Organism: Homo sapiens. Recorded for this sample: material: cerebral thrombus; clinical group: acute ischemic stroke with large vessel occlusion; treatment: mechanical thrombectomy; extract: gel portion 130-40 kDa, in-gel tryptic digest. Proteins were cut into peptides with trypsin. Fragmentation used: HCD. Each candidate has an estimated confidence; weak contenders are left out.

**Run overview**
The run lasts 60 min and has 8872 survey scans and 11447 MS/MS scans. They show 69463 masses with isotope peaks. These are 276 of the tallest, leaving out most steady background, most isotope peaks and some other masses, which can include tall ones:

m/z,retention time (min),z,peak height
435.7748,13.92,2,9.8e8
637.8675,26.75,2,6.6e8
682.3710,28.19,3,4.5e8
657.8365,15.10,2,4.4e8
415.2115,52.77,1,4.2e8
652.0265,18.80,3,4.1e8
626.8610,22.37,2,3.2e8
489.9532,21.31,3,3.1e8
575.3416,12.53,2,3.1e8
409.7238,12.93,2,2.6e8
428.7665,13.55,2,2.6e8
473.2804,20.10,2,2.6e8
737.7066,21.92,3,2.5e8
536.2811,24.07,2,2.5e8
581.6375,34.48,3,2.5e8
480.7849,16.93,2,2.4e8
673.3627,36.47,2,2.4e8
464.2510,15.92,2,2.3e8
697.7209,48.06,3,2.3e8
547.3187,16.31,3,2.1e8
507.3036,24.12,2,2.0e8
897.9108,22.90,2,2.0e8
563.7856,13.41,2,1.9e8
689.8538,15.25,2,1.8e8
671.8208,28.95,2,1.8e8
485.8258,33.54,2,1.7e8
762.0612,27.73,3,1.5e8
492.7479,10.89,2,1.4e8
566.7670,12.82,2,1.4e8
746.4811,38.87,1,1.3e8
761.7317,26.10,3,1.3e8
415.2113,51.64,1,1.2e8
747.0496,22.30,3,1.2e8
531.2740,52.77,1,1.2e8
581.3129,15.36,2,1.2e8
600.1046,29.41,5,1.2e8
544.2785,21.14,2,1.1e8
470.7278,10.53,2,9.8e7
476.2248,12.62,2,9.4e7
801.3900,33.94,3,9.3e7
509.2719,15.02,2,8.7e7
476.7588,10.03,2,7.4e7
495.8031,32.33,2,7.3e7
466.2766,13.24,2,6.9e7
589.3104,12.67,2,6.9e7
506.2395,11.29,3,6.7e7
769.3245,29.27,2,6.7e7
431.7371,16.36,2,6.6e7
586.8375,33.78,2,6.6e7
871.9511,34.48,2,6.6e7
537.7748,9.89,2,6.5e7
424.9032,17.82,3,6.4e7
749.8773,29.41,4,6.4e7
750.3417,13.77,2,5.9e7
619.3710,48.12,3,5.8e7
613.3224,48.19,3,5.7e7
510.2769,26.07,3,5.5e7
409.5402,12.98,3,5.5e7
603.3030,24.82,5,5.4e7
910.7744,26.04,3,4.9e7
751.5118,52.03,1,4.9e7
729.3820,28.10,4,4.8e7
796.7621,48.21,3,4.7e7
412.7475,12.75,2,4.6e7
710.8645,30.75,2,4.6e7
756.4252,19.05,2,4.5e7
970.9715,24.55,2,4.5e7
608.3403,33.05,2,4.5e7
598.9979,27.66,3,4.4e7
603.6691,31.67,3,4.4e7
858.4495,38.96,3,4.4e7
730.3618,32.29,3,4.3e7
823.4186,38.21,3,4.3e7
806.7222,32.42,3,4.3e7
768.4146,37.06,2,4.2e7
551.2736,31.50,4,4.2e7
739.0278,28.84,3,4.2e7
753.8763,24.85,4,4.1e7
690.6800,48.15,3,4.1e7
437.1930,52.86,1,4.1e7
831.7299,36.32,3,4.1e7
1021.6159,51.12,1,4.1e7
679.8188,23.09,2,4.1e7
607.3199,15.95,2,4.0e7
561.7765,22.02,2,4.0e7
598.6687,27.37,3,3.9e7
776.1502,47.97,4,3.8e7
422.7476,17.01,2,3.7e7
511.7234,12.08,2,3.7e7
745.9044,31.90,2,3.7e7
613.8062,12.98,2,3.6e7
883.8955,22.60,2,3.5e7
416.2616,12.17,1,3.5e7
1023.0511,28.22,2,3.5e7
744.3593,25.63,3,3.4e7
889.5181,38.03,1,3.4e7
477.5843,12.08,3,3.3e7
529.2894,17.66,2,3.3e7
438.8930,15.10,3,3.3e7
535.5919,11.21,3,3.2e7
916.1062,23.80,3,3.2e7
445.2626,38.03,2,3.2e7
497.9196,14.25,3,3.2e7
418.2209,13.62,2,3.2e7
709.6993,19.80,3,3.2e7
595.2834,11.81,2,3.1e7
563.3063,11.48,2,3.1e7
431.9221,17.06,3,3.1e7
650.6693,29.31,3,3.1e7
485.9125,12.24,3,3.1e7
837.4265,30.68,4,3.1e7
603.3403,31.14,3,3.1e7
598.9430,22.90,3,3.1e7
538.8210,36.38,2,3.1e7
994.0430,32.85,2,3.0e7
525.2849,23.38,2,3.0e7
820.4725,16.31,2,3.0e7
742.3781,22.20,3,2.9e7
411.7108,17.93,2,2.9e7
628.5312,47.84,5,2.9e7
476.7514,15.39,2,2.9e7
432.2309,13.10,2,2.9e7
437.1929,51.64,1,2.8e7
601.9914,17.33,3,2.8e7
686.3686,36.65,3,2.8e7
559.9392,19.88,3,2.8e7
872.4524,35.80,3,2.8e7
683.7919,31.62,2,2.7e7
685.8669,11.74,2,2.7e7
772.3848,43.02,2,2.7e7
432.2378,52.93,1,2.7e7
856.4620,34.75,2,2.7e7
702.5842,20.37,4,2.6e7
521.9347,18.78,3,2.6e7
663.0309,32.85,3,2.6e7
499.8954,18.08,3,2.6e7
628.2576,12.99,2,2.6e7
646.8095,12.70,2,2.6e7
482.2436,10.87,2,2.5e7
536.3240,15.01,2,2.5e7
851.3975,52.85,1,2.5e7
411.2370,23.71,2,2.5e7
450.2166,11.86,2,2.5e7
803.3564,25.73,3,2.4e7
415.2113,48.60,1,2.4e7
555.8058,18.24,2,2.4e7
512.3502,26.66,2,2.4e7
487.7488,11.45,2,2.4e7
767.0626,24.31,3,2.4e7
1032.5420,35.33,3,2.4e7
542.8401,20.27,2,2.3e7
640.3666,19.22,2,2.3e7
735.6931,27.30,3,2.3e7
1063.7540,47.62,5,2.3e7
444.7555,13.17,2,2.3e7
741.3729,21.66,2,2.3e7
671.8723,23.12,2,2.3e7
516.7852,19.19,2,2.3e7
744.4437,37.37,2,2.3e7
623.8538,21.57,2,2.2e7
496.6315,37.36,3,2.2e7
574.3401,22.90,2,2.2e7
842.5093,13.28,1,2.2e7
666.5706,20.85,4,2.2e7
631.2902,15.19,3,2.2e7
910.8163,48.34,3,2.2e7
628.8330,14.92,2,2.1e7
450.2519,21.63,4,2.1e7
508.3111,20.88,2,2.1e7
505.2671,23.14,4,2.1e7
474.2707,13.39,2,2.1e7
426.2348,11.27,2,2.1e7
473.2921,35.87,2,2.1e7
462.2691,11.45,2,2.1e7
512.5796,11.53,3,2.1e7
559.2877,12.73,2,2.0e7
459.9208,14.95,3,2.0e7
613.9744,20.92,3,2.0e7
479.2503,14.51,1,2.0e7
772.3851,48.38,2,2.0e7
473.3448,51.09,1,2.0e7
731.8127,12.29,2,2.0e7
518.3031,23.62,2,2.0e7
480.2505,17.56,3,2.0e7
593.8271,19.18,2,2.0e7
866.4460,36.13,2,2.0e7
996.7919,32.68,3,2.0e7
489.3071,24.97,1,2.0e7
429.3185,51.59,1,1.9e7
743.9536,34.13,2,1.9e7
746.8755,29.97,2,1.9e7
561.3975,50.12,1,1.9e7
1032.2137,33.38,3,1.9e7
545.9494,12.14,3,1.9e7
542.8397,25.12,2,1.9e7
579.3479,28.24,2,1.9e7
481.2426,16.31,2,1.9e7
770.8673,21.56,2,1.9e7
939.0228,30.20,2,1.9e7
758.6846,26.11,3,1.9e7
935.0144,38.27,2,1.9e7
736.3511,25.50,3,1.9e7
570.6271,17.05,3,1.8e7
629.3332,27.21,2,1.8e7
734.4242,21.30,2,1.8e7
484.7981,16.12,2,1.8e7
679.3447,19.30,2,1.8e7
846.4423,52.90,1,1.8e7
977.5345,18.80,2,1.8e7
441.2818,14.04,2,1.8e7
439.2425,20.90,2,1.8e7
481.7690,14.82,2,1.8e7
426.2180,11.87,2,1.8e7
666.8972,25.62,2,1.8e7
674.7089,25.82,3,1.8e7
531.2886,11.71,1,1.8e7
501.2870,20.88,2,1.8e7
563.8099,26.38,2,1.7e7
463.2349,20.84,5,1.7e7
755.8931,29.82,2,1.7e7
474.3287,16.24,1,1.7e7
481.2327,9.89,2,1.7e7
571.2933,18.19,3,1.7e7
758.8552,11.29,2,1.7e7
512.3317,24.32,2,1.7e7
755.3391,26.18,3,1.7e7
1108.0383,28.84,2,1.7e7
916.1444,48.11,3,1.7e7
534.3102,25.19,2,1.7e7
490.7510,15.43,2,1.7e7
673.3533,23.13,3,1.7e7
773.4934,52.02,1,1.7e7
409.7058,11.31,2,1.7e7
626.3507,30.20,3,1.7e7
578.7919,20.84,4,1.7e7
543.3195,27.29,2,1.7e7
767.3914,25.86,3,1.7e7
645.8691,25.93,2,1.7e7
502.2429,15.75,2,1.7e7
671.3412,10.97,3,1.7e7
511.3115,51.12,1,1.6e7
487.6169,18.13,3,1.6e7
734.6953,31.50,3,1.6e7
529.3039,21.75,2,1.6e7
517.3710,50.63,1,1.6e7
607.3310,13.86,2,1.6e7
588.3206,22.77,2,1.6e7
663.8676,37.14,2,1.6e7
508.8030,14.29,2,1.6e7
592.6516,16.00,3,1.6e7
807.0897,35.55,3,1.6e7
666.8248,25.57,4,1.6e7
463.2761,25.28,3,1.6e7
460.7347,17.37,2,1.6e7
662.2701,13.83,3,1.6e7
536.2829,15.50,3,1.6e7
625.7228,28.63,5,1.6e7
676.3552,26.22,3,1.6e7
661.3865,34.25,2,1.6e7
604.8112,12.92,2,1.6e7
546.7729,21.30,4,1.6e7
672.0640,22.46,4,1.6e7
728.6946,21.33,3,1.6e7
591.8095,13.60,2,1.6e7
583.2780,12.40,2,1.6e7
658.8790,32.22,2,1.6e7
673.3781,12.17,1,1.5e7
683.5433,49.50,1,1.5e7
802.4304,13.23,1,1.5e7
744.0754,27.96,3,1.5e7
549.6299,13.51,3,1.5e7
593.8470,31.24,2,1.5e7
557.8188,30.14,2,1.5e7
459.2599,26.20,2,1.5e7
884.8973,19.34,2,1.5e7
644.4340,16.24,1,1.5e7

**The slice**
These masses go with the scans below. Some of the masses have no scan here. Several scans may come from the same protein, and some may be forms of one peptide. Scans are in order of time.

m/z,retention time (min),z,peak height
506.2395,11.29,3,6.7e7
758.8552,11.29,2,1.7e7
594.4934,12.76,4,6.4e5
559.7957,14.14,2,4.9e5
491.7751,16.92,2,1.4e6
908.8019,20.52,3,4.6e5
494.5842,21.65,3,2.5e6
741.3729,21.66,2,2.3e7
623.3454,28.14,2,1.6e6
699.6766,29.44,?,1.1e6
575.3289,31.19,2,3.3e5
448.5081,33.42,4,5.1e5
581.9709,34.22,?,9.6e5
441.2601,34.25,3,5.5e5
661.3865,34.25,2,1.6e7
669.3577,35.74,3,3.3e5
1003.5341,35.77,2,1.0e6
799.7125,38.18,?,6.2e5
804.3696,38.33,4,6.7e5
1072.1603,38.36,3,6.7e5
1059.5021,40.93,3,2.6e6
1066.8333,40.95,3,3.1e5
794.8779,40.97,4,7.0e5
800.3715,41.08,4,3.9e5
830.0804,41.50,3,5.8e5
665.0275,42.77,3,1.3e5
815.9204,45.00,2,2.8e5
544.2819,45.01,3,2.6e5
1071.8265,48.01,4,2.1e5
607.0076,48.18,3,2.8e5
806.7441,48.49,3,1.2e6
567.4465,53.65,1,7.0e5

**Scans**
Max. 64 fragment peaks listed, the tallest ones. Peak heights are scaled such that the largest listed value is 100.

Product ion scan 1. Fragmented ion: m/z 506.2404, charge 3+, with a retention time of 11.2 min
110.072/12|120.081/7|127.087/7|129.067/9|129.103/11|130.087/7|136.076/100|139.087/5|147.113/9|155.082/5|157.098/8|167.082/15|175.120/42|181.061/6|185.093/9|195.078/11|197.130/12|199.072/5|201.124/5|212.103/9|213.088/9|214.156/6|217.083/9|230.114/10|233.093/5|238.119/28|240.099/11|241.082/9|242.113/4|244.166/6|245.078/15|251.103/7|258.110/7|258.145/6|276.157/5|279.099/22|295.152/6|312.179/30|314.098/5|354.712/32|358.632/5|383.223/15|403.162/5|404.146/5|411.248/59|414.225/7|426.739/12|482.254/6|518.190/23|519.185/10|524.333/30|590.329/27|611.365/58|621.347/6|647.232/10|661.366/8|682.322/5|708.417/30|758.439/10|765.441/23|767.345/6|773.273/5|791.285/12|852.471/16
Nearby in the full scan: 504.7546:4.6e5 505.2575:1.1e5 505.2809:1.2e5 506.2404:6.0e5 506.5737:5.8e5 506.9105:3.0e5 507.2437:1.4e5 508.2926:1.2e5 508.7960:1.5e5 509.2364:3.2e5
Fragment assignments: 110.072 is Imm-H; 127.087 is GP-CO internal; 136.076 is Imm-Y; 155.082 is GP internal; 157.098 is PS-CO internal; 167.082 is PS-H2O internal; 175.120 is y1; 185.093 is PS internal; 199.072 is ES-H2O internal; 201.124 is SI internal; 217.083 is ES internal; 230.114 is a2; 240.099 is b2-H2O; 241.082 is b2-NH3; 242.113 is SGP internal; 245.078 is DE internal; 251.103 is YD-CO internal; 258.110 is b2; 279.099 is YD internal; 295.152 is y2-NH3; 312.179 is y2; 354.712 is y6 2+; 383.223 is y7 2+; 403.162 is b3-H2O; 404.146 is b3-NH3; 411.248 is y3; 426.739 is y8 2+; 482.254 is y9-H2O 2+; 518.190 is b4-H2O; 524.333 is y4; 611.365 is y5; 647.232 is b5-H2O; 708.417 is y6; 765.441 is y7; 791.285 is b7-H2O; 852.471 is y8
First choice: QEYDESGPSIVHR
Assignment confidence: 0.99
Protein: Actin, cytoplasmic 2 (ACTG1, P63261) (or a close relative)

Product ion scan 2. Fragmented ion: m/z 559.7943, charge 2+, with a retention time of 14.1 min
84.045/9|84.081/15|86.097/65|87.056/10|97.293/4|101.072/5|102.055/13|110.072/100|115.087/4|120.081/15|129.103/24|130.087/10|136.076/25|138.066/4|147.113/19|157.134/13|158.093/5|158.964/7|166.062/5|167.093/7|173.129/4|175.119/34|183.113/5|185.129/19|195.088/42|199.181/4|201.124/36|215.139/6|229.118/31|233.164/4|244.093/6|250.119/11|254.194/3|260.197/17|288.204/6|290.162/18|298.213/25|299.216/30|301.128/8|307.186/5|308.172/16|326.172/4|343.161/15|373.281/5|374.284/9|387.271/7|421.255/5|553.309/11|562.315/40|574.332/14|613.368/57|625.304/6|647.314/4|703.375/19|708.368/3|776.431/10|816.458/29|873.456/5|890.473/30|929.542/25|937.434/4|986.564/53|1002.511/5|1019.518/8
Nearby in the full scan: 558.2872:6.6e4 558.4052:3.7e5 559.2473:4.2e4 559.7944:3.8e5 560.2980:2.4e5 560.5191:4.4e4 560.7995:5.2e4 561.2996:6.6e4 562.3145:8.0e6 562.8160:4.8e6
Fragment assignments: 84.045 is Imm-E-H2O; 86.097 is Imm-L/I; 87.056 is Imm-N; 102.055 is Imm-E; 136.076 is Imm-Y; 158.093 is y1-NH3; 175.119 is y1; 201.124 is a2; 229.118 is b2; 288.204 is y2; 307.186 is y5 2+; 326.172 is PEV internal; 343.161 is b3; 387.271 is y3; 613.368 is y5; 776.431 is y6; 890.473 is y7; 1019.518 is y8
First choice: VENYPEVIR
Assignment confidence: 0.99
Protein: Exportin-7 (XPO7, Q9UIA9)

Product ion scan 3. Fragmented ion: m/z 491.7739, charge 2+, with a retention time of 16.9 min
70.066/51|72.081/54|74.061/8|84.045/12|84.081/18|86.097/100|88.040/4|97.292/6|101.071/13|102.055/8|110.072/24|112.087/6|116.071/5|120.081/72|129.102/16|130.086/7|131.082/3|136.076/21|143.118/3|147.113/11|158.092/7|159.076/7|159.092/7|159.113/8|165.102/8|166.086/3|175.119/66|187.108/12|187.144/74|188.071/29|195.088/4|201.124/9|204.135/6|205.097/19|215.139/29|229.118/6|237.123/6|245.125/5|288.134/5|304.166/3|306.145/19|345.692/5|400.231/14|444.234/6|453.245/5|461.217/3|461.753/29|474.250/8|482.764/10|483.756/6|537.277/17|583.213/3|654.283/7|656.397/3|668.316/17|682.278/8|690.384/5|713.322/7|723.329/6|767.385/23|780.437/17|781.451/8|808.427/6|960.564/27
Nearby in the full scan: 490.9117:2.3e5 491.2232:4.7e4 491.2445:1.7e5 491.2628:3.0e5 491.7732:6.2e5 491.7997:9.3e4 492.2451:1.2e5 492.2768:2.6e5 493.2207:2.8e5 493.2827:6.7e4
Fragment assignments: no ion series assigned
First choice: no reliable match

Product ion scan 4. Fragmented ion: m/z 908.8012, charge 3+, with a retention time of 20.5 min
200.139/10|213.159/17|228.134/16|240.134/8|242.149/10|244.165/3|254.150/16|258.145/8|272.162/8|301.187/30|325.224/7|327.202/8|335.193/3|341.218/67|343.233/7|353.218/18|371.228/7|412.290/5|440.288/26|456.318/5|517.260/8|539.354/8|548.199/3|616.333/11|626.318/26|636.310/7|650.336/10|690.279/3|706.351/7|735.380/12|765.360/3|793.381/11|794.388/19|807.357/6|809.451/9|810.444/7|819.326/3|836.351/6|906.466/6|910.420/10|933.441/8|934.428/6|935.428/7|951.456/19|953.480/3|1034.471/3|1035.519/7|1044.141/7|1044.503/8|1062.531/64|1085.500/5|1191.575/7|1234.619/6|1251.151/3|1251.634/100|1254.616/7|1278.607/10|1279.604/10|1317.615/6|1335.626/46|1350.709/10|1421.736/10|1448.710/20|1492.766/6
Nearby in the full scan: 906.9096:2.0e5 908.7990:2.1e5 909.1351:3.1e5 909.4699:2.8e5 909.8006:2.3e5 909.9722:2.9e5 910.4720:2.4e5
Fragment assignments: 213.159 is b2; 242.149 is AAV internal; 301.187 is y3; 327.202 is QVV internal; 341.218 is b3; 412.290 is a4; 440.288 is b4; 517.260 is y5; 539.354 is b5; 616.333 is y6; 626.318 is y12 2+; 636.310 is PSNSHI internal; 1234.619 is y12-NH3; 1251.634 is y12; 1350.709 is y13; 1421.736 is y14; 1492.766 is y15
First choice: VIQVVQSDSFEAAVPSNSHIVSEPGK
Assignment confidence: 0.90
Protein: CD226 antigen (CD226, Q15762)

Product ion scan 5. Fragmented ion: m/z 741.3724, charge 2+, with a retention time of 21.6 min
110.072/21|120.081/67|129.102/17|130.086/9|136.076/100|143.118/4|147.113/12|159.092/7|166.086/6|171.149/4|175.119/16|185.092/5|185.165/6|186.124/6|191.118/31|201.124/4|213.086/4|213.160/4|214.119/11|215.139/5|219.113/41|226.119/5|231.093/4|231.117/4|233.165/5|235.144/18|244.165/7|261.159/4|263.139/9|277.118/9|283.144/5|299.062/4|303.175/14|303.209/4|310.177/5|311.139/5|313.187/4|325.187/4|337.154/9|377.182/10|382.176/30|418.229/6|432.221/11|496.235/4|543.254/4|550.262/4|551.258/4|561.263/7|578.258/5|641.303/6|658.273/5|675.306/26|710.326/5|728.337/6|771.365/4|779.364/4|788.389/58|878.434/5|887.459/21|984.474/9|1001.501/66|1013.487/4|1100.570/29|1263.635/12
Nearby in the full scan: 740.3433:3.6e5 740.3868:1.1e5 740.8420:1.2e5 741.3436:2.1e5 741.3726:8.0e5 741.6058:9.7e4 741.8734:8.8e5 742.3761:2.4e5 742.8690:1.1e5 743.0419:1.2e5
Fragment assignments: 120.081 is Imm-F; 136.076 is Imm-Y; 175.119 is y1; 185.165 is VL-CO internal; 186.124 is VN-CO internal; 191.118 is a2; 213.160 is VL internal; 214.119 is VN internal; 219.113 is b2; 235.144 is YV-CO internal; 263.139 is YV internal; 283.144 is FY-CO internal; 303.175 is y2; 311.139 is FY internal; 313.187 is VNV internal; 377.182 is YVN internal; 382.176 is b3; 432.221 is y3; 543.254 is y4-H2O; 561.263 is y4; 578.258 is b5-NH3; 658.273 is y5-NH3; 675.306 is y5; 771.365 is y6-NH3; 788.389 is y6; 887.459 is y7; 984.474 is y8-NH3; 1001.501 is y8; 1100.570 is y9; 1263.635 is y10
First choice: AFYVNVLNEEQR
Assignment confidence: 0.99
Protein: Catalase (CAT, P04040)

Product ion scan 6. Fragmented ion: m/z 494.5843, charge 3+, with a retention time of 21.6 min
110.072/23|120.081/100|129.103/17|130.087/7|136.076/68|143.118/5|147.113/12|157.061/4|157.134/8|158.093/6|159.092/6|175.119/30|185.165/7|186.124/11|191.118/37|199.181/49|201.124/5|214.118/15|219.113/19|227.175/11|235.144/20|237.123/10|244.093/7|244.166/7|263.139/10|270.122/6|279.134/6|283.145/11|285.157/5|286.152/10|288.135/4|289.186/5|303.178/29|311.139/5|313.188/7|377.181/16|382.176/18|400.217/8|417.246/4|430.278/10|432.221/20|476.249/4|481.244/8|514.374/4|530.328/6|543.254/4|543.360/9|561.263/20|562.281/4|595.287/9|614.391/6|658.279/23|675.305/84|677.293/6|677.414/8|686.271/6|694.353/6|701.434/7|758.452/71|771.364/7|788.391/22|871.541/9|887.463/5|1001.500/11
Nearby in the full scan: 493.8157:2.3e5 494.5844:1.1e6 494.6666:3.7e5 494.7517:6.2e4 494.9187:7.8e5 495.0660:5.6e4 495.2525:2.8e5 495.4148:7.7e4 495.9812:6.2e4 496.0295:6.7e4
Same neutral mass as scan 5, in a different charge state and at about the same time. Recurring here: that scan's y1, y2, y3, y4, y5, y6, y7 and y8.
Fragment assignments: 120.081 is Imm-F; 136.076 is Imm-Y; 158.093 is y1-NH3; 175.119 is y1; 186.124 is VN-CO internal; 191.118 is a2; 214.118 is VN internal; 219.113 is b2; 235.144 is YV-CO internal; 244.093 is NE internal; 263.139 is YV internal; 283.145 is FY-CO internal; 286.152 is y2-NH3; 303.178 is y2; 311.139 is FY internal; 313.188 is VNV internal; 377.181 is YVN internal; 382.176 is b3; 432.221 is y3; 476.249 is YVNV internal; 481.244 is b4; 543.254 is y4-H2O; 561.263 is y4; 595.287 is b5; 658.279 is y5-NH3; 675.305 is y5; 694.353 is b6; 771.364 is y6-NH3; 788.391 is y6; 887.463 is y7; 1001.500 is y8
First choice: AFYVNVLNEEQR
Assignment confidence: 0.99
Protein: Catalase (CAT, P04040)

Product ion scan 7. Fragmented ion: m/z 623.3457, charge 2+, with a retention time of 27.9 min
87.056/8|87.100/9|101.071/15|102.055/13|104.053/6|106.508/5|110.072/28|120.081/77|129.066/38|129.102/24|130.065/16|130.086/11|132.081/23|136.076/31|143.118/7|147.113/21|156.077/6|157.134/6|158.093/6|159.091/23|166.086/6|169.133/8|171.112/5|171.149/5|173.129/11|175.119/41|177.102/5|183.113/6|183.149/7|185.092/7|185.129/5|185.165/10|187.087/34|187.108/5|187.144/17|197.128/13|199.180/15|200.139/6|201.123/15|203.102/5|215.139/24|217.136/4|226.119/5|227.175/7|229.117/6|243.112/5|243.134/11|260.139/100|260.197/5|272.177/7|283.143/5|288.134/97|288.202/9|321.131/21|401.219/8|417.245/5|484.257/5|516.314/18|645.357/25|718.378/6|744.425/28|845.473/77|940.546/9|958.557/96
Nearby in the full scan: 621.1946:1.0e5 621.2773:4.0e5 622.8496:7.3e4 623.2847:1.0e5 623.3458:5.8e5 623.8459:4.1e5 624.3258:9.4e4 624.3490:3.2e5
Fragment assignments: 87.056 is Imm-N; 158.093 is y1-NH3; 159.091 is Imm-W; 175.119 is y1; 260.139 is a2; 288.134 is b2; 288.202 is y2; 401.219 is b3; 845.473 is y6; 940.546 is y7-H2O; 958.557 is y7
First choice: TWLRTNWLR
Assignment confidence: 0.70
Runners-up: TWLTRNWLR, probability 0.10
Protein: Isoform 2 of Mesoderm induction early response protein 1 (MIER1, Q8N108-12), if the peptide is right

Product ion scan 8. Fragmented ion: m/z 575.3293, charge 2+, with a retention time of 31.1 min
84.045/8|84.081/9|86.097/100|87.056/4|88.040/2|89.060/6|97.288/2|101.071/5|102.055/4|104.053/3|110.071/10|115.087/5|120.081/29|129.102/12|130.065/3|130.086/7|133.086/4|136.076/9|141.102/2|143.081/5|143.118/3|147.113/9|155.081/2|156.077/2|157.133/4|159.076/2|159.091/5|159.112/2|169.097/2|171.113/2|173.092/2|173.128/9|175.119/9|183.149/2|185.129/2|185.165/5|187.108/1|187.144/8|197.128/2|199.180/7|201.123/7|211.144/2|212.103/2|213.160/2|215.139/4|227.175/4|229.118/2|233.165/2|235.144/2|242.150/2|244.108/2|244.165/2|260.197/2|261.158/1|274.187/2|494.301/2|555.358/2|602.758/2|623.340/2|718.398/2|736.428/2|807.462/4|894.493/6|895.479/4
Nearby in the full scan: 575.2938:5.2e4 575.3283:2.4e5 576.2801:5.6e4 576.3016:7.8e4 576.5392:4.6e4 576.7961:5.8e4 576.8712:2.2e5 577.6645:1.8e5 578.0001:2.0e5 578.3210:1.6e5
Fragment assignments: 84.045 is Imm-E-H2O; 84.081 is Imm-K-NH3; 86.097 is Imm-L/I; 102.055 is Imm-E; 115.087 is a2; 120.081 is Imm-F; 129.102 is y1-H2O; 130.086 is y1-NH3; 143.081 is b2; 147.113 is y1; 157.133 is AL-CO internal; 159.076 is SA internal; 173.128 is LS-CO internal; 185.129 is AL internal; 201.123 is LS internal; 233.165 is FL-CO internal; 260.197 is y2; 261.158 is FL internal; 494.301 is y4; 623.340 is y5; 736.428 is y6; 807.462 is y7; 894.493 is y8
First choice: AALSALESFLK
Assignment confidence: 0.99
Protein: DNA-dependent protein kinase catalytic subunit (PRKDC, P78527)

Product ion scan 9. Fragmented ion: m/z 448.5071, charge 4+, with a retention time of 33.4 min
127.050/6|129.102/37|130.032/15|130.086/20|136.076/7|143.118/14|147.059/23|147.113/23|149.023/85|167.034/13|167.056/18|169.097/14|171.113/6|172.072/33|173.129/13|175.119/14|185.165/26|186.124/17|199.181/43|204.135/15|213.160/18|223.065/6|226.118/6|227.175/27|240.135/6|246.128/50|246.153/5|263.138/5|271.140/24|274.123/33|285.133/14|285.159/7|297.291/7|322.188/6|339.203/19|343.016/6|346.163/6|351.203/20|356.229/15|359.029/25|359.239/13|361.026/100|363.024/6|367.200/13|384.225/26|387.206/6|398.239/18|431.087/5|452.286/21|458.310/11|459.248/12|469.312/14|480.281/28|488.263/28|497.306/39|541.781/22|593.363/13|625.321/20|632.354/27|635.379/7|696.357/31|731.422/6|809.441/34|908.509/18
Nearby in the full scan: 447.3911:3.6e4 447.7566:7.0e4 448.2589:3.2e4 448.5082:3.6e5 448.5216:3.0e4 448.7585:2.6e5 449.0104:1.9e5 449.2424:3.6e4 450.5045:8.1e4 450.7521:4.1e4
Fragment assignments: 129.102 is y1-H2O; 130.086 is y1-NH3; 147.113 is y1; 186.124 is y2-H2O; 199.181 is a2; 204.135 is y2; 227.175 is b2; 271.140 is GNV internal; 322.188 is LAH internal; 346.163 is AHH internal; 351.203 is y3; 384.225 is LGNV internal; 387.206 is LVC[Propionamide] internal; 398.239 is b4; 459.248 is LAHH internal; 469.312 is a5; 480.281 is b5-NH3; 488.263 is y4; 497.306 is b5; 541.781 is y9 2+; 593.363 is b6-NH3; 625.321 is y5; 696.357 is y6; 809.441 is y7; 908.509 is y8
First choice: LLGNVLVC[Propionamide]VLAHHFGK
Assignment confidence: 0.99
Protein: Hemoglobin subunit beta (HBB, P68871) (or a close relative)

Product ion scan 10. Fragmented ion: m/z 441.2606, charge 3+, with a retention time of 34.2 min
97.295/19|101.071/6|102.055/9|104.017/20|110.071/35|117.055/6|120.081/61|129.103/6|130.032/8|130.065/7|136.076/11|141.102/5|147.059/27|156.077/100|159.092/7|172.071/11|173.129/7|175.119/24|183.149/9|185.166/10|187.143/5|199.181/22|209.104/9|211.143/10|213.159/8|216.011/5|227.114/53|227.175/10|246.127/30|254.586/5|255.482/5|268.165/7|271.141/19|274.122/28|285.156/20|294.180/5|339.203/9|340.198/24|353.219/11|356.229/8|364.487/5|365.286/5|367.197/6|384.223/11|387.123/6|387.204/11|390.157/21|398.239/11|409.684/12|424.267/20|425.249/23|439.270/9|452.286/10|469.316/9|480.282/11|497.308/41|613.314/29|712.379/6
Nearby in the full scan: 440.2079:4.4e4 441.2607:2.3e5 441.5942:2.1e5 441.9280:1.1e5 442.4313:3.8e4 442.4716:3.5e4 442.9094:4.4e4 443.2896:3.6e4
Against scan 9, this peptide measures about 469.24 Da lighter. The peaks in common include that scan's b2, b4 and b5. Moved by the same mass: scan 9's y5 to 156.077 (y1 here), y6 to 227.114 (y2 here), y7 to 340.198 (y3 here), y8 to 439.270 (y4 here).
Fragment assignments: 110.071 is Imm-H; 156.077 is y1; 199.181 is a2; 209.104 is y2-H2O; 227.114 is y2; 227.175 is b2; 271.141 is GNV internal; 285.156 is LGN internal; 340.198 is y3; 384.223 is LGNV internal; 387.204 is LVC[Propionamide] internal; 398.239 is b4; 439.270 is y4; 469.316 is a5; 480.282 is b5-NH3; 497.308 is b5; 613.314 is y5; 712.379 is y6
First choice: LLGNVLVC[Propionamide]VLAH
Assignment confidence: 0.99
Protein: Hemoglobin subunit beta (HBB, P68871) (or a close relative)

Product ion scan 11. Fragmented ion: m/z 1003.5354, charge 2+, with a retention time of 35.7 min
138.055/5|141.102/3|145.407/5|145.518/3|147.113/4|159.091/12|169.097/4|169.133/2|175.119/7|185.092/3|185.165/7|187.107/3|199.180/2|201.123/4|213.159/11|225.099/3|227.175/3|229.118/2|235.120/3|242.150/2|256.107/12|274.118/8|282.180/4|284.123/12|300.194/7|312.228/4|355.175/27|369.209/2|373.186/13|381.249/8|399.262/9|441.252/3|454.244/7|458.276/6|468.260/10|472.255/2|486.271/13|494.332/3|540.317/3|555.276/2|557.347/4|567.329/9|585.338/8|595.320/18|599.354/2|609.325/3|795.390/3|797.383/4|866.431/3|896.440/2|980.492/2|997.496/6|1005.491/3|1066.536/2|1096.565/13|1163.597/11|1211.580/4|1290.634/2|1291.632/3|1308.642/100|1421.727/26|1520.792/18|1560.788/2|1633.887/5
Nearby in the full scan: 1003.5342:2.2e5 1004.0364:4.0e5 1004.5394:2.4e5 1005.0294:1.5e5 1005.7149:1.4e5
Fragment assignments: 159.091 is Imm-W; 169.097 is SV-H2O internal; 175.119 is y1; 185.165 is VI-CO internal; 187.107 is SV internal; 201.123 is VT internal; 213.159 is VI internal; 256.107 is b2-H2O; 274.118 is b2; 282.180 is SVI-H2O internal; 300.194 is SVI internal; 312.228 is VIV internal; 355.175 is b3-H2O; 373.186 is b3; 399.262 is SVIV internal; 458.276 is a4; 468.260 is b4-H2O; 486.271 is b4; 557.347 is a5; 567.329 is b5-H2O; 585.338 is b5; 595.320 is y5; 797.383 is y7; 896.440 is y8; 997.496 is y9; 1096.565 is y10; 1211.580 is y11; 1290.634 is y12-H2O; 1291.632 is y12-H2O 13C; 1308.642 is y12; 1421.727 is y13; 1520.792 is y14; 1633.887 is y15
First choice: WSVIVIPDVTVSDSGLYR
Assignment confidence: 0.99
Protein: CD226 antigen (CD226, Q15762)

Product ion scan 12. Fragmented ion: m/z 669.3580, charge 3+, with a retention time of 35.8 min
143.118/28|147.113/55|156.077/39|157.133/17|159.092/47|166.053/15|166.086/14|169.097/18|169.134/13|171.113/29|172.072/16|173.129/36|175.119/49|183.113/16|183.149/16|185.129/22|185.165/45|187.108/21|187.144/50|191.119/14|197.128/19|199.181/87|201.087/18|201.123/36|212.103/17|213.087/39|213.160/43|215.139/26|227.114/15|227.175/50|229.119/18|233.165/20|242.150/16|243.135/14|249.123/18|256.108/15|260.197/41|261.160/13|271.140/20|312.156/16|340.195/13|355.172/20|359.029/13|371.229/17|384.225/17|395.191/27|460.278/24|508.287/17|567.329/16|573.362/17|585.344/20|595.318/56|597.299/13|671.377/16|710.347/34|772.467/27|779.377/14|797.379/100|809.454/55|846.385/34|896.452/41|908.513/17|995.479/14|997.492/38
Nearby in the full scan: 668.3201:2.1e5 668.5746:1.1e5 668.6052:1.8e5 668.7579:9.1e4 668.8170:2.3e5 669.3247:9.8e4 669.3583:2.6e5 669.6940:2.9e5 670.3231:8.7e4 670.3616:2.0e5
The same neutral mass as scan 11, in a different charge state and at about the same time. The peaks in common include that scan's b5, y1, y5, y7, y8 and y9.
Fragment assignments: 159.092 is Imm-W; 175.119 is y1; 256.108 is b2-H2O; 312.156 is PDV internal; 355.172 is b3-H2O; 508.287 is y4; 567.329 is b5-H2O; 585.344 is b5; 595.318 is y5; 597.299 is y11-H2O 2+; 710.347 is y6; 779.377 is y7-H2O; 797.379 is y7; 896.452 is y8; 997.492 is y9
First choice: WSVIVIPDVTVSDSGLYR
Assignment confidence: 0.90
Protein: CD226 antigen (CD226, Q15762)

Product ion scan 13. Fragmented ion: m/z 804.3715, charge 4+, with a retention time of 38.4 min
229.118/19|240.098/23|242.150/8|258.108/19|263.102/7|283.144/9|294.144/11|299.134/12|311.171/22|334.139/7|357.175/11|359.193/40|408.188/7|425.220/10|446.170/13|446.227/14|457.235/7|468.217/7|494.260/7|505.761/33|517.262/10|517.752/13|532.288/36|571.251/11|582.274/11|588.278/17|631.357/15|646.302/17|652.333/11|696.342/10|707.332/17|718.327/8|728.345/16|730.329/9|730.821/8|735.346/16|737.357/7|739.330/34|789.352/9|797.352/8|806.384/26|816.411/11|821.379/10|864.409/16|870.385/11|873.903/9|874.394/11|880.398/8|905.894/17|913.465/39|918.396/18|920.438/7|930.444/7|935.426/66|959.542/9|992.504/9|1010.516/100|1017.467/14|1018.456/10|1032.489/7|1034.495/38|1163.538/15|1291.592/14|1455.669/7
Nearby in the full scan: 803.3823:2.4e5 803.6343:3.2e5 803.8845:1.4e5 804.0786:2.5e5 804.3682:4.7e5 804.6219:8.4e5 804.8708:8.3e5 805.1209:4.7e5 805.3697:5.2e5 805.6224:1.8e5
Fragment assignments: 229.118 is EV internal; 240.098 is EQ-H2O internal; 242.150 is QI internal; 258.108 is EQ internal; 294.144 is b3-NH3; 299.134 is PSN internal; 311.171 is b3; 357.175 is VEQ internal; 359.193 is y3; 408.188 is b4-NH3; 446.170 is PSNM[Oxidation] internal; 446.227 is y4; 457.235 is y9 2+; 494.260 is PPGIE internal; 505.761 is y10 2+; 517.262 is y5; 571.251 is b5-NH3; 588.278 is b5; 646.302 is y6; 696.342 is y14-CH4SO 2+; 718.327 is b6-NH3; 728.345 is y14 2+; 735.346 is b6; 789.352 is b7-NH3; 806.384 is b7; 816.411 is y8; 870.385 is y16 2+; 873.903 is y17-CH4SO 2+; 905.894 is y17 2+; 913.465 is y9; 918.396 is b8-NH3; 935.426 is b8; 992.504 is y10-H2O; 1010.516 is y10; 1017.467 is b9-NH3; 1034.495 is b9; 1163.538 is b10; 1291.592 is b11; 1455.669 is y14
First choice: NPVNYFAEVEQIAFDPSNM[Oxidation]PPGIEASPDK with a sodium ion in place of a proton (+21.982 Da) (unlocalised)
Assignment confidence: 0.85
Protein: Catalase (CAT, P04040)

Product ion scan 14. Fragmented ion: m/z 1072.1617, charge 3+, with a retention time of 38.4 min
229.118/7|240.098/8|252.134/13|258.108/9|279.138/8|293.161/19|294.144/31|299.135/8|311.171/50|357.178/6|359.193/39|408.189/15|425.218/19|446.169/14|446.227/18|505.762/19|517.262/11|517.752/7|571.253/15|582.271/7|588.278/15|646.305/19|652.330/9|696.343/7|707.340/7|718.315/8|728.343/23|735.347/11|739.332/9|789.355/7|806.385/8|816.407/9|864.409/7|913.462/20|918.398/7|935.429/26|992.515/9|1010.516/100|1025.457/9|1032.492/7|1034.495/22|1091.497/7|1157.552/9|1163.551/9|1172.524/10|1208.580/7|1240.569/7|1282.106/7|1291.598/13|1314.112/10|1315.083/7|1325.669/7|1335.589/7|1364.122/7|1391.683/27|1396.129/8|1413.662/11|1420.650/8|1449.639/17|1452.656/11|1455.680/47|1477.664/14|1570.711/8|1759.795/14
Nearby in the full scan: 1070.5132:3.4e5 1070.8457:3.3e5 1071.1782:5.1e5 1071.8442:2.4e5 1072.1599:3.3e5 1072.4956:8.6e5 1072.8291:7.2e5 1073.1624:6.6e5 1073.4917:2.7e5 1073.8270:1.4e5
Same neutral mass as scan 13, in a different charge state and at about the same time. Shared peaks include scan 13's y5, y6, y8, y9, y10, y10 2+, y14 and y14 2+.
Fragment assignments: 229.118 is EV internal; 240.098 is EQ-H2O internal; 252.134 is PPG internal; 258.108 is EQ internal; 293.161 is b3-H2O; 294.144 is b3-NH3; 299.135 is PSN internal; 311.171 is b3; 357.178 is VEQ internal; 359.193 is y3; 408.189 is b4-NH3; 425.218 is b4; 446.169 is PSNM[Oxidation] internal; 446.227 is y4; 505.762 is y10 2+; 517.262 is y5; 571.253 is b5-NH3; 588.278 is b5; 646.305 is y6; 696.343 is y14-CH4SO 2+; 718.315 is b6-NH3; 728.343 is y14 2+; 735.347 is b6; 789.355 is b7-NH3; 806.385 is b7; 816.407 is y8; 913.462 is y9; 918.398 is b8-NH3; 935.429 is b8; 992.515 is y10-H2O; 1010.516 is y10; 1034.495 is b9; 1157.552 is y11; 1240.569 is y23 2+; 1282.106 is y24-CH4SO 2+; 1291.598 is b11; 1314.112 is y24 2+; 1391.683 is y14-CH4SO; 1420.650 is y26-CH4SO 2+; 1452.656 is y26 2+; 1455.680 is y14; 1759.795 is b15
First choice: NPVNYFAEVEQIAFDPSNM[Oxidation]PPGIEASPDK with a sodium ion in place of a proton (+21.982 Da); the site is not settled
Assignment confidence: 0.90
Protein: Catalase (CAT, P04040)

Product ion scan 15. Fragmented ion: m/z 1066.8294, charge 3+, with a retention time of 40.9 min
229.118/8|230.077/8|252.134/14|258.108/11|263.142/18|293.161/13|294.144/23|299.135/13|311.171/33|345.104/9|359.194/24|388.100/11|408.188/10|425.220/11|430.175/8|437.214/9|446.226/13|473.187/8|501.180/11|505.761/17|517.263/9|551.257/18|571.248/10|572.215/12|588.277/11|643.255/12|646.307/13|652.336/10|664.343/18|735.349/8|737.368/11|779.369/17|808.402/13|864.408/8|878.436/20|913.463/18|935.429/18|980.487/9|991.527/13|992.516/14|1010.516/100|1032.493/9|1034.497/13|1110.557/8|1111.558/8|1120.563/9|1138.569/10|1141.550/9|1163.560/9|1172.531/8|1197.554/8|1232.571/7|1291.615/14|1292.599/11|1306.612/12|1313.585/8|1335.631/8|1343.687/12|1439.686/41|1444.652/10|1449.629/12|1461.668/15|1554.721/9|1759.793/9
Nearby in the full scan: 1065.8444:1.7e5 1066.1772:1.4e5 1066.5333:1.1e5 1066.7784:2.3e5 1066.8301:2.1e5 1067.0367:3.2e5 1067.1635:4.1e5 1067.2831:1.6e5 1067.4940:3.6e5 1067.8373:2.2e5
Compared with scan 13, this peptide measures about 15.99 Da lighter. Shared peaks include that scan's b9, y3, y4, y5, y6, y9, y10 and y10 2+. Moved by the same mass: scan 13's y14 to 1439.686.
Fragment assignments: 229.118 is EV internal; 252.134 is PPG internal; 293.161 is b3-H2O; 294.144 is b3-NH3; 299.135 is PSN internal; 311.171 is b3; 359.194 is y3; 408.188 is b4-NH3; 425.220 is b4; 430.175 is PSNM internal; 446.226 is y4; 505.761 is y10 2+; 517.263 is y5; 571.248 is b5-NH3; 588.277 is b5; 646.307 is y6; 735.349 is b6; 913.463 is y9; 935.429 is b8; 992.516 is y10-H2O; 1010.516 is y10; 1034.497 is b9; 1141.550 is y11; 1232.571 is y23 2+; 1313.585 is b11; 1439.686 is y14; 1444.652 is y26 2+; 1554.721 is y15; 1759.793 is b15
First choice: NPVNYFAEVEQIAFDPSNMPPGIEASPDK with a sodium ion in place of a proton (+21.982 Da) (unlocalised)
Assignment confidence: 0.90
Protein: Catalase (CAT, P04040)

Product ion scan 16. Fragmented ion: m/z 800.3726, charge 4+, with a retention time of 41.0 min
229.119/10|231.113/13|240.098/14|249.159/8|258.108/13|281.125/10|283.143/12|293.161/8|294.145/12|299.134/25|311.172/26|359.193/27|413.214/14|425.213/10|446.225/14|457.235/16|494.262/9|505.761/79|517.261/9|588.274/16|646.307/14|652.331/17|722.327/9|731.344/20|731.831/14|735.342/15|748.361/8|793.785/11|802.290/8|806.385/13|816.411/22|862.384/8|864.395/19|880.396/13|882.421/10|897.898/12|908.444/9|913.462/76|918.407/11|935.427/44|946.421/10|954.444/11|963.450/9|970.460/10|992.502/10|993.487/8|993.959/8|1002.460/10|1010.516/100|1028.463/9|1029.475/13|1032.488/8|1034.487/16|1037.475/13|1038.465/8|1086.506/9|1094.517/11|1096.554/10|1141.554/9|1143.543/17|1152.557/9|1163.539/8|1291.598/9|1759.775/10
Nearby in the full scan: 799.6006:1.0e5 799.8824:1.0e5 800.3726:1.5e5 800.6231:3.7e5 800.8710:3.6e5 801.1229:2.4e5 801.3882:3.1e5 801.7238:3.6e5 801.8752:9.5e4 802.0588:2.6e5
The same neutral mass as scan 15, in a different charge state and at about the same time. A modification may sit on another residue here, which would move the fragments between the two sites. The peaks in common include that scan's y3, y4, y5, y6, y9, y10, y10 2+ and y11.
Fragment assignments: 229.119 is EV internal; 240.098 is EQ-H2O internal; 258.108 is EQ internal; 281.125 is PSN-H2O internal; 293.161 is b3-H2O; 294.145 is b3-NH3; 299.134 is PSN internal; 311.172 is b3; 359.193 is y3; 425.213 is b4; 446.225 is y4; 457.235 is y9 2+; 494.262 is PPGIE internal; 505.761 is y10 2+; 517.261 is y5; 588.274 is b5; 646.307 is y6; 735.342 is b6; 806.385 is b7; 816.411 is y8; 862.384 is y16 2+; 897.898 is y17 2+; 913.462 is y9; 918.407 is b8-NH3; 935.427 is b8; 954.444 is y18 2+; 992.502 is y10-H2O; 993.487 is y10-NH3; 1010.516 is y10; 1034.487 is b9; 1141.554 is y11; 1163.539 is b10; 1291.598 is b11
First choice: NPVNYFAEVEQIAFDPSNMPPGIEASPDK with a sodium ion in place of a proton (+21.982 Da); the site is not settled
Assignment confidence: 0.90
Protein: Catalase (CAT, P04040)

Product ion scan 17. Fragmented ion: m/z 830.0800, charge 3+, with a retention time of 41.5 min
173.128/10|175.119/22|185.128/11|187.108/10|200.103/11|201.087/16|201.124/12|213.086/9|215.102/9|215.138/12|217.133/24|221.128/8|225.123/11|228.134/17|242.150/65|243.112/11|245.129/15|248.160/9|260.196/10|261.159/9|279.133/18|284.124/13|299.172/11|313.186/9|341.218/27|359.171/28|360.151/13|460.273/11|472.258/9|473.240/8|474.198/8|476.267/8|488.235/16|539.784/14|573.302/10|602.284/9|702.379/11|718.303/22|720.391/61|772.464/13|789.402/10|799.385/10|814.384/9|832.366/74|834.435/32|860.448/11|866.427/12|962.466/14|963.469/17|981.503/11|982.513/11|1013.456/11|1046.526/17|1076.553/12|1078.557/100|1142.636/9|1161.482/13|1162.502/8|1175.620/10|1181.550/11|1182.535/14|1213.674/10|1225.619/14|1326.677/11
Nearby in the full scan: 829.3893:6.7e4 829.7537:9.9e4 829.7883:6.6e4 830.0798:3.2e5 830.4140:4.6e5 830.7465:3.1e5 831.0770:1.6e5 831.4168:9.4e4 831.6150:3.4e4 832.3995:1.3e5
Fragment assignments: 225.123 is b2-NH3; 242.150 is b2; 248.160 is y2; 341.218 is b3; 359.171 is PFN internal; 472.258 is b4; 473.240 is PFDL internal; 474.198 is NPFD internal; 476.267 is y4; 539.784 is y9 2+; 573.302 is b5; 702.379 is y6-H2O; 720.391 is y6; 834.435 is y7; 962.466 is b8; 963.469 is b8 13C; 981.503 is y8; 982.513 is y8 13C; 1078.557 is y9; 1225.619 is y10; 1326.677 is y11
First choice: IQVMTFNQAETFPFNPFDLTK
Assignment confidence: 0.99
Protein: Catalase (CAT, P04040)

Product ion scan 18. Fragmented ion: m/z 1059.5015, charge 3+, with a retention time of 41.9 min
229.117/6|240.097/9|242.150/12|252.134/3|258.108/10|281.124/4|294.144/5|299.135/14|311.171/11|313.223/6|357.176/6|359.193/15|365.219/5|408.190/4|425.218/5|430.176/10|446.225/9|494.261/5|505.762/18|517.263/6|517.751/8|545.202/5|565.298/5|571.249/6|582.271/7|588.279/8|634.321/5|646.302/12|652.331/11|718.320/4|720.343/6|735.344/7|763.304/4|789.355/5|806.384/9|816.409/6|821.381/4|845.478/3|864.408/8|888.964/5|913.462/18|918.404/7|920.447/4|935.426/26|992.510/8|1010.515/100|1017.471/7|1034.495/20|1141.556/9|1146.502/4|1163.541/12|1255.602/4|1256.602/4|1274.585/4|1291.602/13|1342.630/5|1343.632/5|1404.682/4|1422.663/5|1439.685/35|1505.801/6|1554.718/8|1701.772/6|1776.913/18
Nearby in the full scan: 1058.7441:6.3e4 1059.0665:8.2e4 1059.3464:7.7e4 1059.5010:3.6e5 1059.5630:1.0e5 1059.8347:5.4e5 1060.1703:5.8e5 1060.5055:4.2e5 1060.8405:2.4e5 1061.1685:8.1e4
Against scan 16, this peptide measures about 21.98 Da lighter. The peaks in common include scan 16's y4, y5, y6, y8, y9, y10, y10 2+ and y11.
Fragment assignments: 229.117 is EV internal; 240.097 is EQ-H2O internal; 242.150 is QI internal; 252.134 is PPG internal; 258.108 is EQ internal; 281.124 is PSN-H2O internal; 294.144 is b3-NH3; 299.135 is PSN internal; 311.171 is b3; 357.176 is VEQ internal; 359.193 is y3; 365.219 is PPGI internal; 408.190 is b4-NH3; 425.218 is b4; 430.176 is PSNM internal; 446.225 is y4; 494.261 is PPGIE internal; 505.762 is y10 2+; 517.263 is y5; 565.298 is PPGIEA internal; 571.249 is b5-NH3; 588.279 is b5; 646.302 is y6; 718.320 is b6-NH3; 720.343 is y14 2+; 735.344 is b6; 789.355 is b7-NH3; 806.384 is b7; 816.409 is y8; 913.462 is y9; 918.404 is b8-NH3; 935.426 is b8; 992.510 is y10-H2O; 1010.515 is y10; 1017.471 is b9-NH3; 1034.495 is b9; 1141.556 is y11; 1146.502 is b10-NH3; 1163.541 is b10; 1255.602 is y12; 1256.602 is y12 13C; 1291.602 is b11; 1342.630 is y13; 1343.632 is y13 13C; 1404.682 is b12; 1422.663 is y14-NH3; 1439.685 is y14; 1554.718 is y15; 1701.772 is y16
First choice: NPVNYFAEVEQIAFDPSNMPPGIEASPDK
Assignment confidence: 0.99
Protein: Catalase (CAT, P04040)

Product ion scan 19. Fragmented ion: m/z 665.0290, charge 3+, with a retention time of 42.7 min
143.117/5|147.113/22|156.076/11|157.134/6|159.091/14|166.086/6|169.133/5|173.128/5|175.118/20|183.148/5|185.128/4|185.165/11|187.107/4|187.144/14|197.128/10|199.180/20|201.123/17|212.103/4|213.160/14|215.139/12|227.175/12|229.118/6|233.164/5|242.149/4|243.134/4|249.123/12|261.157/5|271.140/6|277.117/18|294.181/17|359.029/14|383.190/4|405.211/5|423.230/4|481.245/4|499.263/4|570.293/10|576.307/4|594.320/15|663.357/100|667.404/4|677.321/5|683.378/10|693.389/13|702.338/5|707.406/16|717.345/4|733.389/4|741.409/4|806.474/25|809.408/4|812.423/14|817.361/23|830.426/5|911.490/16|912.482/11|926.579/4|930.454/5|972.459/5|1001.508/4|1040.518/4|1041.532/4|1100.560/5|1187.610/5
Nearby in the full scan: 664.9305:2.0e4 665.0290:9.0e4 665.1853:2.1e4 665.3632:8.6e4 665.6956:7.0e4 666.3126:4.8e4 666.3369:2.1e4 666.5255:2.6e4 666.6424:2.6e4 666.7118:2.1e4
Fragment assignments: 147.113 is y1; 183.148 is a2; 294.181 is y2; 405.211 is b4-NH3; 423.230 is y3; 570.293 is y4; 576.307 is b6-H2O; 594.320 is b6; 683.378 is y5; 707.406 is b7; 806.474 is b8; 812.423 is y6; 911.490 is y7; 1040.518 is y8; 1187.610 is y9
First choice: IPPNATLVFEVELFEFK
Assignment confidence: 0.99
Protein: Peptidyl-prolyl cis-trans isomerase FKBP4 (FKBP4, Q02790)

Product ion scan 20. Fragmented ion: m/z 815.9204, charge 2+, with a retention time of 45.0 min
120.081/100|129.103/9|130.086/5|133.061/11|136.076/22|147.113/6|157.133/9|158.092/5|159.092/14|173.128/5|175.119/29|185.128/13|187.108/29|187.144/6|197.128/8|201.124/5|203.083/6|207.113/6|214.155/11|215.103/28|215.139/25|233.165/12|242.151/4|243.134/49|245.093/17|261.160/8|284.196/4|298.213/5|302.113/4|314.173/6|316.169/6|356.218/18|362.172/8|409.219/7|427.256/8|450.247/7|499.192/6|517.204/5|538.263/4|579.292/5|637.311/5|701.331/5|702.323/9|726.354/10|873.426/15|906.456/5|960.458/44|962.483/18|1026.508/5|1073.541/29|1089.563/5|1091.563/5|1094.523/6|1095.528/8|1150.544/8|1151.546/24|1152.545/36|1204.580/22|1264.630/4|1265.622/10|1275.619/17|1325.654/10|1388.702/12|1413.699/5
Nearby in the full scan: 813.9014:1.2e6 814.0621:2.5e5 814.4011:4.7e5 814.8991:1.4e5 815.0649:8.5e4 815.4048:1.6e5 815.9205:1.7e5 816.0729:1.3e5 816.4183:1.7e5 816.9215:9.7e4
Fragment assignments: 120.081 is Imm-F; 157.133 is LA-CO internal; 158.092 is y1-NH3; 173.128 is LS-CO internal; 175.119 is y1; 185.128 is LA internal; 201.124 is LS internal; 203.083 is AM internal; 215.139 is a2; 243.134 is b2; 314.173 is ELA internal; 316.169 is LAM internal; 356.218 is b3; 427.256 is b4; 450.247 is y3; 579.292 is y4; 726.354 is y5; 873.426 is y6; 960.458 is y7; 1073.541 is y8; 1204.580 is y9; 1275.619 is y10; 1388.702 is y11
First choice: LELAMLSFFEQFR
Assignment confidence: 0.99
Protein: Exportin-7 (XPO7, Q9UIA9)

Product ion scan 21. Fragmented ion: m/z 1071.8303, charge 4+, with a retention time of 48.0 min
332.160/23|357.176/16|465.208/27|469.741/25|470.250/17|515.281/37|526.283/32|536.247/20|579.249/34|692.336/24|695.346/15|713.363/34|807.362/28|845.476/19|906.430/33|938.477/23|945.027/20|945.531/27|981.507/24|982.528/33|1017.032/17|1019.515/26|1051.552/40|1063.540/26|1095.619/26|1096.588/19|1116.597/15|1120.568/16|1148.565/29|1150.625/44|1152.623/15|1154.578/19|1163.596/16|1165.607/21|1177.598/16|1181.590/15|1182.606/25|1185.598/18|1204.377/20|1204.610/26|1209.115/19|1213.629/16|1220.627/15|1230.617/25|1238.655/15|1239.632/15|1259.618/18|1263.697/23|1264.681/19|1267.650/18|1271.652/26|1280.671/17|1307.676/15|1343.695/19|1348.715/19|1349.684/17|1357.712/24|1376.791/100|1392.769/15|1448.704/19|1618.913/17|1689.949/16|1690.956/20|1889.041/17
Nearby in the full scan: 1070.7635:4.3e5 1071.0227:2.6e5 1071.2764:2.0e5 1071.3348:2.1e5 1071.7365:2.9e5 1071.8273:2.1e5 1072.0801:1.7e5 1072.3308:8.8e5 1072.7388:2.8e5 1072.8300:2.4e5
Fragment assignments: 357.176 is DLQ internal; 469.741 is b8 2+; 526.283 is b9 2+; 695.346 is b6-H2O; 713.363 is b6; 845.476 is y7; 938.477 is b8; 945.027 is y17 2+; 945.531 is y17 2+ 13C; 982.528 is y8; 1019.515 is b18-NH3 2+; 1051.552 is b9; 1095.619 is y9; 1150.625 is b10; 1376.791 is y12; 1618.913 is y14; 1689.949 is y15; 1690.956 is y15 13C; 1889.041 is y17
First choice: TIHLTM[Oxidation]PQLVLQGSYDLQDLLAQAELPAILHTELNLQK
Assignment confidence: 0.90
Protein: Angiotensinogen (AGT, P01019)

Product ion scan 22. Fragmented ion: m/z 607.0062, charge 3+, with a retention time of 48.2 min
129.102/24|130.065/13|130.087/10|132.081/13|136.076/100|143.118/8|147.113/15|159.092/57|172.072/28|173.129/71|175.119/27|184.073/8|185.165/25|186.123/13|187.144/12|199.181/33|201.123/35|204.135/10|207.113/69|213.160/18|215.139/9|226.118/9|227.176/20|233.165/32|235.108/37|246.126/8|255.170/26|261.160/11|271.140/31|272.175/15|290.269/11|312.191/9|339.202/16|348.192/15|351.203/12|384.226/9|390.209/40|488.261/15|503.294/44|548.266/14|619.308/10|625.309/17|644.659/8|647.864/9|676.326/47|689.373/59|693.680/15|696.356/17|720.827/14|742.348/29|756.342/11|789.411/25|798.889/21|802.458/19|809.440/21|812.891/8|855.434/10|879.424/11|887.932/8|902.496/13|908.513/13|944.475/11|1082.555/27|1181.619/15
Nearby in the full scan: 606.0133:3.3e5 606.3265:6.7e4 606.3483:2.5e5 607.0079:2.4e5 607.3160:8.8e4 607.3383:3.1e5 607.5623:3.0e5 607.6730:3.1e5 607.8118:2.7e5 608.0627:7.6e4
Compared with scan 9, this peptide measures about 28.00 Da heavier. Recurring here: that scan's y1, y2, y3, y4, y6, y7 and y8. Shifted by that mass: scan 9's b2 to 255.170.
Fragment assignments: 129.102 is y1-H2O; 130.087 is y1-NH3; 147.113 is y1; 186.123 is y2-H2O; 204.135 is y2; 227.176 is a2; 255.170 is b2; 312.191 is b3; 351.203 is y3; 488.261 is y4; 696.356 is y6; 809.440 is y7; 908.513 is y8; 1082.555 is y9; 1181.619 is y10
First choice: [Formyl]-LLGNVLVC[Propionamide]VLAHHFGK
Assignment confidence: 0.85
Protein: Hemoglobin subunit beta (HBB, P68871) (or a close relative)

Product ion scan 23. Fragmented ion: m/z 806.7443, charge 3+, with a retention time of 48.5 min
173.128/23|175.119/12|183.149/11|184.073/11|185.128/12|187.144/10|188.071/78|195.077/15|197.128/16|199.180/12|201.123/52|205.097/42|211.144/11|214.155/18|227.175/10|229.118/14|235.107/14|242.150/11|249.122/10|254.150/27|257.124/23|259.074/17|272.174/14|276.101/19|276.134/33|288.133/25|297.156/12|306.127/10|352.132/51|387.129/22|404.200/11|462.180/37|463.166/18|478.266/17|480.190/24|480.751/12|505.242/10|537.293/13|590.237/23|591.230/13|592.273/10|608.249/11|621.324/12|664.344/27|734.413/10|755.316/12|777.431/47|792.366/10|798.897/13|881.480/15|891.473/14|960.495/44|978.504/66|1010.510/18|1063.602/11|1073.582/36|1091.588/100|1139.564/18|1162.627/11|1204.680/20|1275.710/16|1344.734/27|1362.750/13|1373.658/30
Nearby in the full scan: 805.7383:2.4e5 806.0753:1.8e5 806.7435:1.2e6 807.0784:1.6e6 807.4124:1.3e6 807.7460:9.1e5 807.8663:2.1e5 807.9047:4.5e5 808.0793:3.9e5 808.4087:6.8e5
Fragment assignments: 173.128 is SI-CO internal; 185.128 is LA internal; 199.180 is IL-CO internal; 201.123 is SI internal; 205.097 is y1; 227.175 is IL internal; 249.122 is TF internal; 257.124 is QQ internal; 276.101 is QM[Oxidation] internal; 276.134 is FQ internal; 288.133 is y2-CH4SO; 352.132 is y2; 462.180 is y3-H2O; 463.166 is y3-NH3; 478.266 is b4; 480.190 is y3; 480.751 is b9-H2O 2+; 505.242 is TFQQ internal; 537.293 is b10-H2O 2+; 590.237 is y4-H2O; 608.249 is y4; 664.344 is b5; 755.316 is y5; 777.431 is b6; 792.366 is y6-CH4SO; 891.473 is b8; 960.495 is b9-H2O; 978.504 is b9; 1073.582 is b10-H2O; 1091.588 is b10; 1204.680 is b11; 1275.710 is b12; 1344.734 is b13-H2O; 1362.750 is b13
First choice: KYSVWIGGSILASLSTFQQM[Oxidation]W
Assignment confidence: 0.99
Protein: Actin, cytoplasmic 2 (ACTG1, P63261) (or a close relative)

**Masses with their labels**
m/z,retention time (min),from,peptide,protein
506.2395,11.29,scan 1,QEYDESGPSIVHR,ACTG1 (or a close relative)
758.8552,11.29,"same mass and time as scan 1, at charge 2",QEYDESGPSIVHR,ACTG1 (or a close relative)
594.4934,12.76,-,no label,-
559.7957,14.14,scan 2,VENYPEVIR,XPO7
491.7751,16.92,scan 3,no label,-
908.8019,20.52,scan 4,VIQVVQSDSFEAAVPSNSHIVSEPGK,CD226
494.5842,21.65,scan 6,AFYVNVLNEEQR,CAT
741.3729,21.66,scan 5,AFYVNVLNEEQR,CAT
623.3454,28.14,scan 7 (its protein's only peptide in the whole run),TWLRTNWLR (uncertain),"MIER1, if the peptide is right (rests on one peptide)"
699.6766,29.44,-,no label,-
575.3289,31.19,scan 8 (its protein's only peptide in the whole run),AALSALESFLK,PRKDC (rests on one peptide)
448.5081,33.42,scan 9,LLGNVLVC[Propionamide]VLAHHFGK,HBB (or a close relative)
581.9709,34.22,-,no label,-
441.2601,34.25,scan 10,LLGNVLVC[Propionamide]VLAH,HBB (or a close relative)
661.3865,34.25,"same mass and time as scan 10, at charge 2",LLGNVLVC[Propionamide]VLAH,HBB (or a close relative)
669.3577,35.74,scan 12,WSVIVIPDVTVSDSGLYR,CD226
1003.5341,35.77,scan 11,WSVIVIPDVTVSDSGLYR,CD226
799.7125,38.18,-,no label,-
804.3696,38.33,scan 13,NPVNYFAEVEQIAFDPSNM[Oxidation]PPGIEASPDK with a sodium ion in place of a proton (+21.982 Da) (unlocalised),CAT
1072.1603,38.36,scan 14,NPVNYFAEVEQIAFDPSNM[Oxidation]PPGIEASPDK + a sodium ion in place of a proton (+21.982 Da) (site open),CAT
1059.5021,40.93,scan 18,NPVNYFAEVEQIAFDPSNMPPGIEASPDK,CAT
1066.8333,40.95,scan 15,NPVNYFAEVEQIAFDPSNMPPGIEASPDK + a sodium ion in place of a proton (+21.982 Da) (site open),CAT
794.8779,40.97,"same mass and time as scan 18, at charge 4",NPVNYFAEVEQIAFDPSNMPPGIEASPDK,CAT
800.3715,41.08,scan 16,NPVNYFAEVEQIAFDPSNMPPGIEASPDK with a sodium ion in place of a proton (+21.982 Da); the site is not settled,CAT
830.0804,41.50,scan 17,IQVMTFNQAETFPFNPFDLTK,CAT
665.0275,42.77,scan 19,IPPNATLVFEVELFEFK,FKBP4
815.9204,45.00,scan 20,LELAMLSFFEQFR,XPO7
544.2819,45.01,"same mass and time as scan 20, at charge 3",LELAMLSFFEQFR,XPO7
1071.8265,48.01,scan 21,TIHLTM[Oxidation]PQLVLQGSYDLQDLLAQAELPAILHTELNLQK,AGT
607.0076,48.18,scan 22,[Formyl]-LLGNVLVC[Propionamide]VLAHHFGK,HBB (or a close relative)
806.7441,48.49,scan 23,KYSVWIGGSILASLSTFQQM[Oxidation]W,ACTG1 (or a close relative)
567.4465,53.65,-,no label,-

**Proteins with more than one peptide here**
- Scans 1 and 23: 2 peptides of Actin, cytoplasmic 2 (ACTG1, P63261). These scans cover residues 336-356 and 360-372 of its 375 residues. Each could also come from a close relative.
- Scans 2 and 20: 2 peptides of Exportin-7 (XPO7, Q9UIA9). These scans cover residues 349-357 and 546-558 of its 1087 residues.
- Scans 4, 11 and 12: 2 peptides of CD226 antigen (CD226, Q15762). These scans cover residues 121-146 and 204-221 of its 336 residues.
- Scans 5, 6, 13, 14, 15, 16, 17 and 18: 3 peptides of Catalase (CAT, P04040). These scans cover residues 281-301, 321-349 and 445-456 of its 527 residues.
- Scans 9, 10 and 22: 2 peptides of Hemoglobin subunit beta (HBB, P68871). These scans cover residues 106-121 of its 147 residues.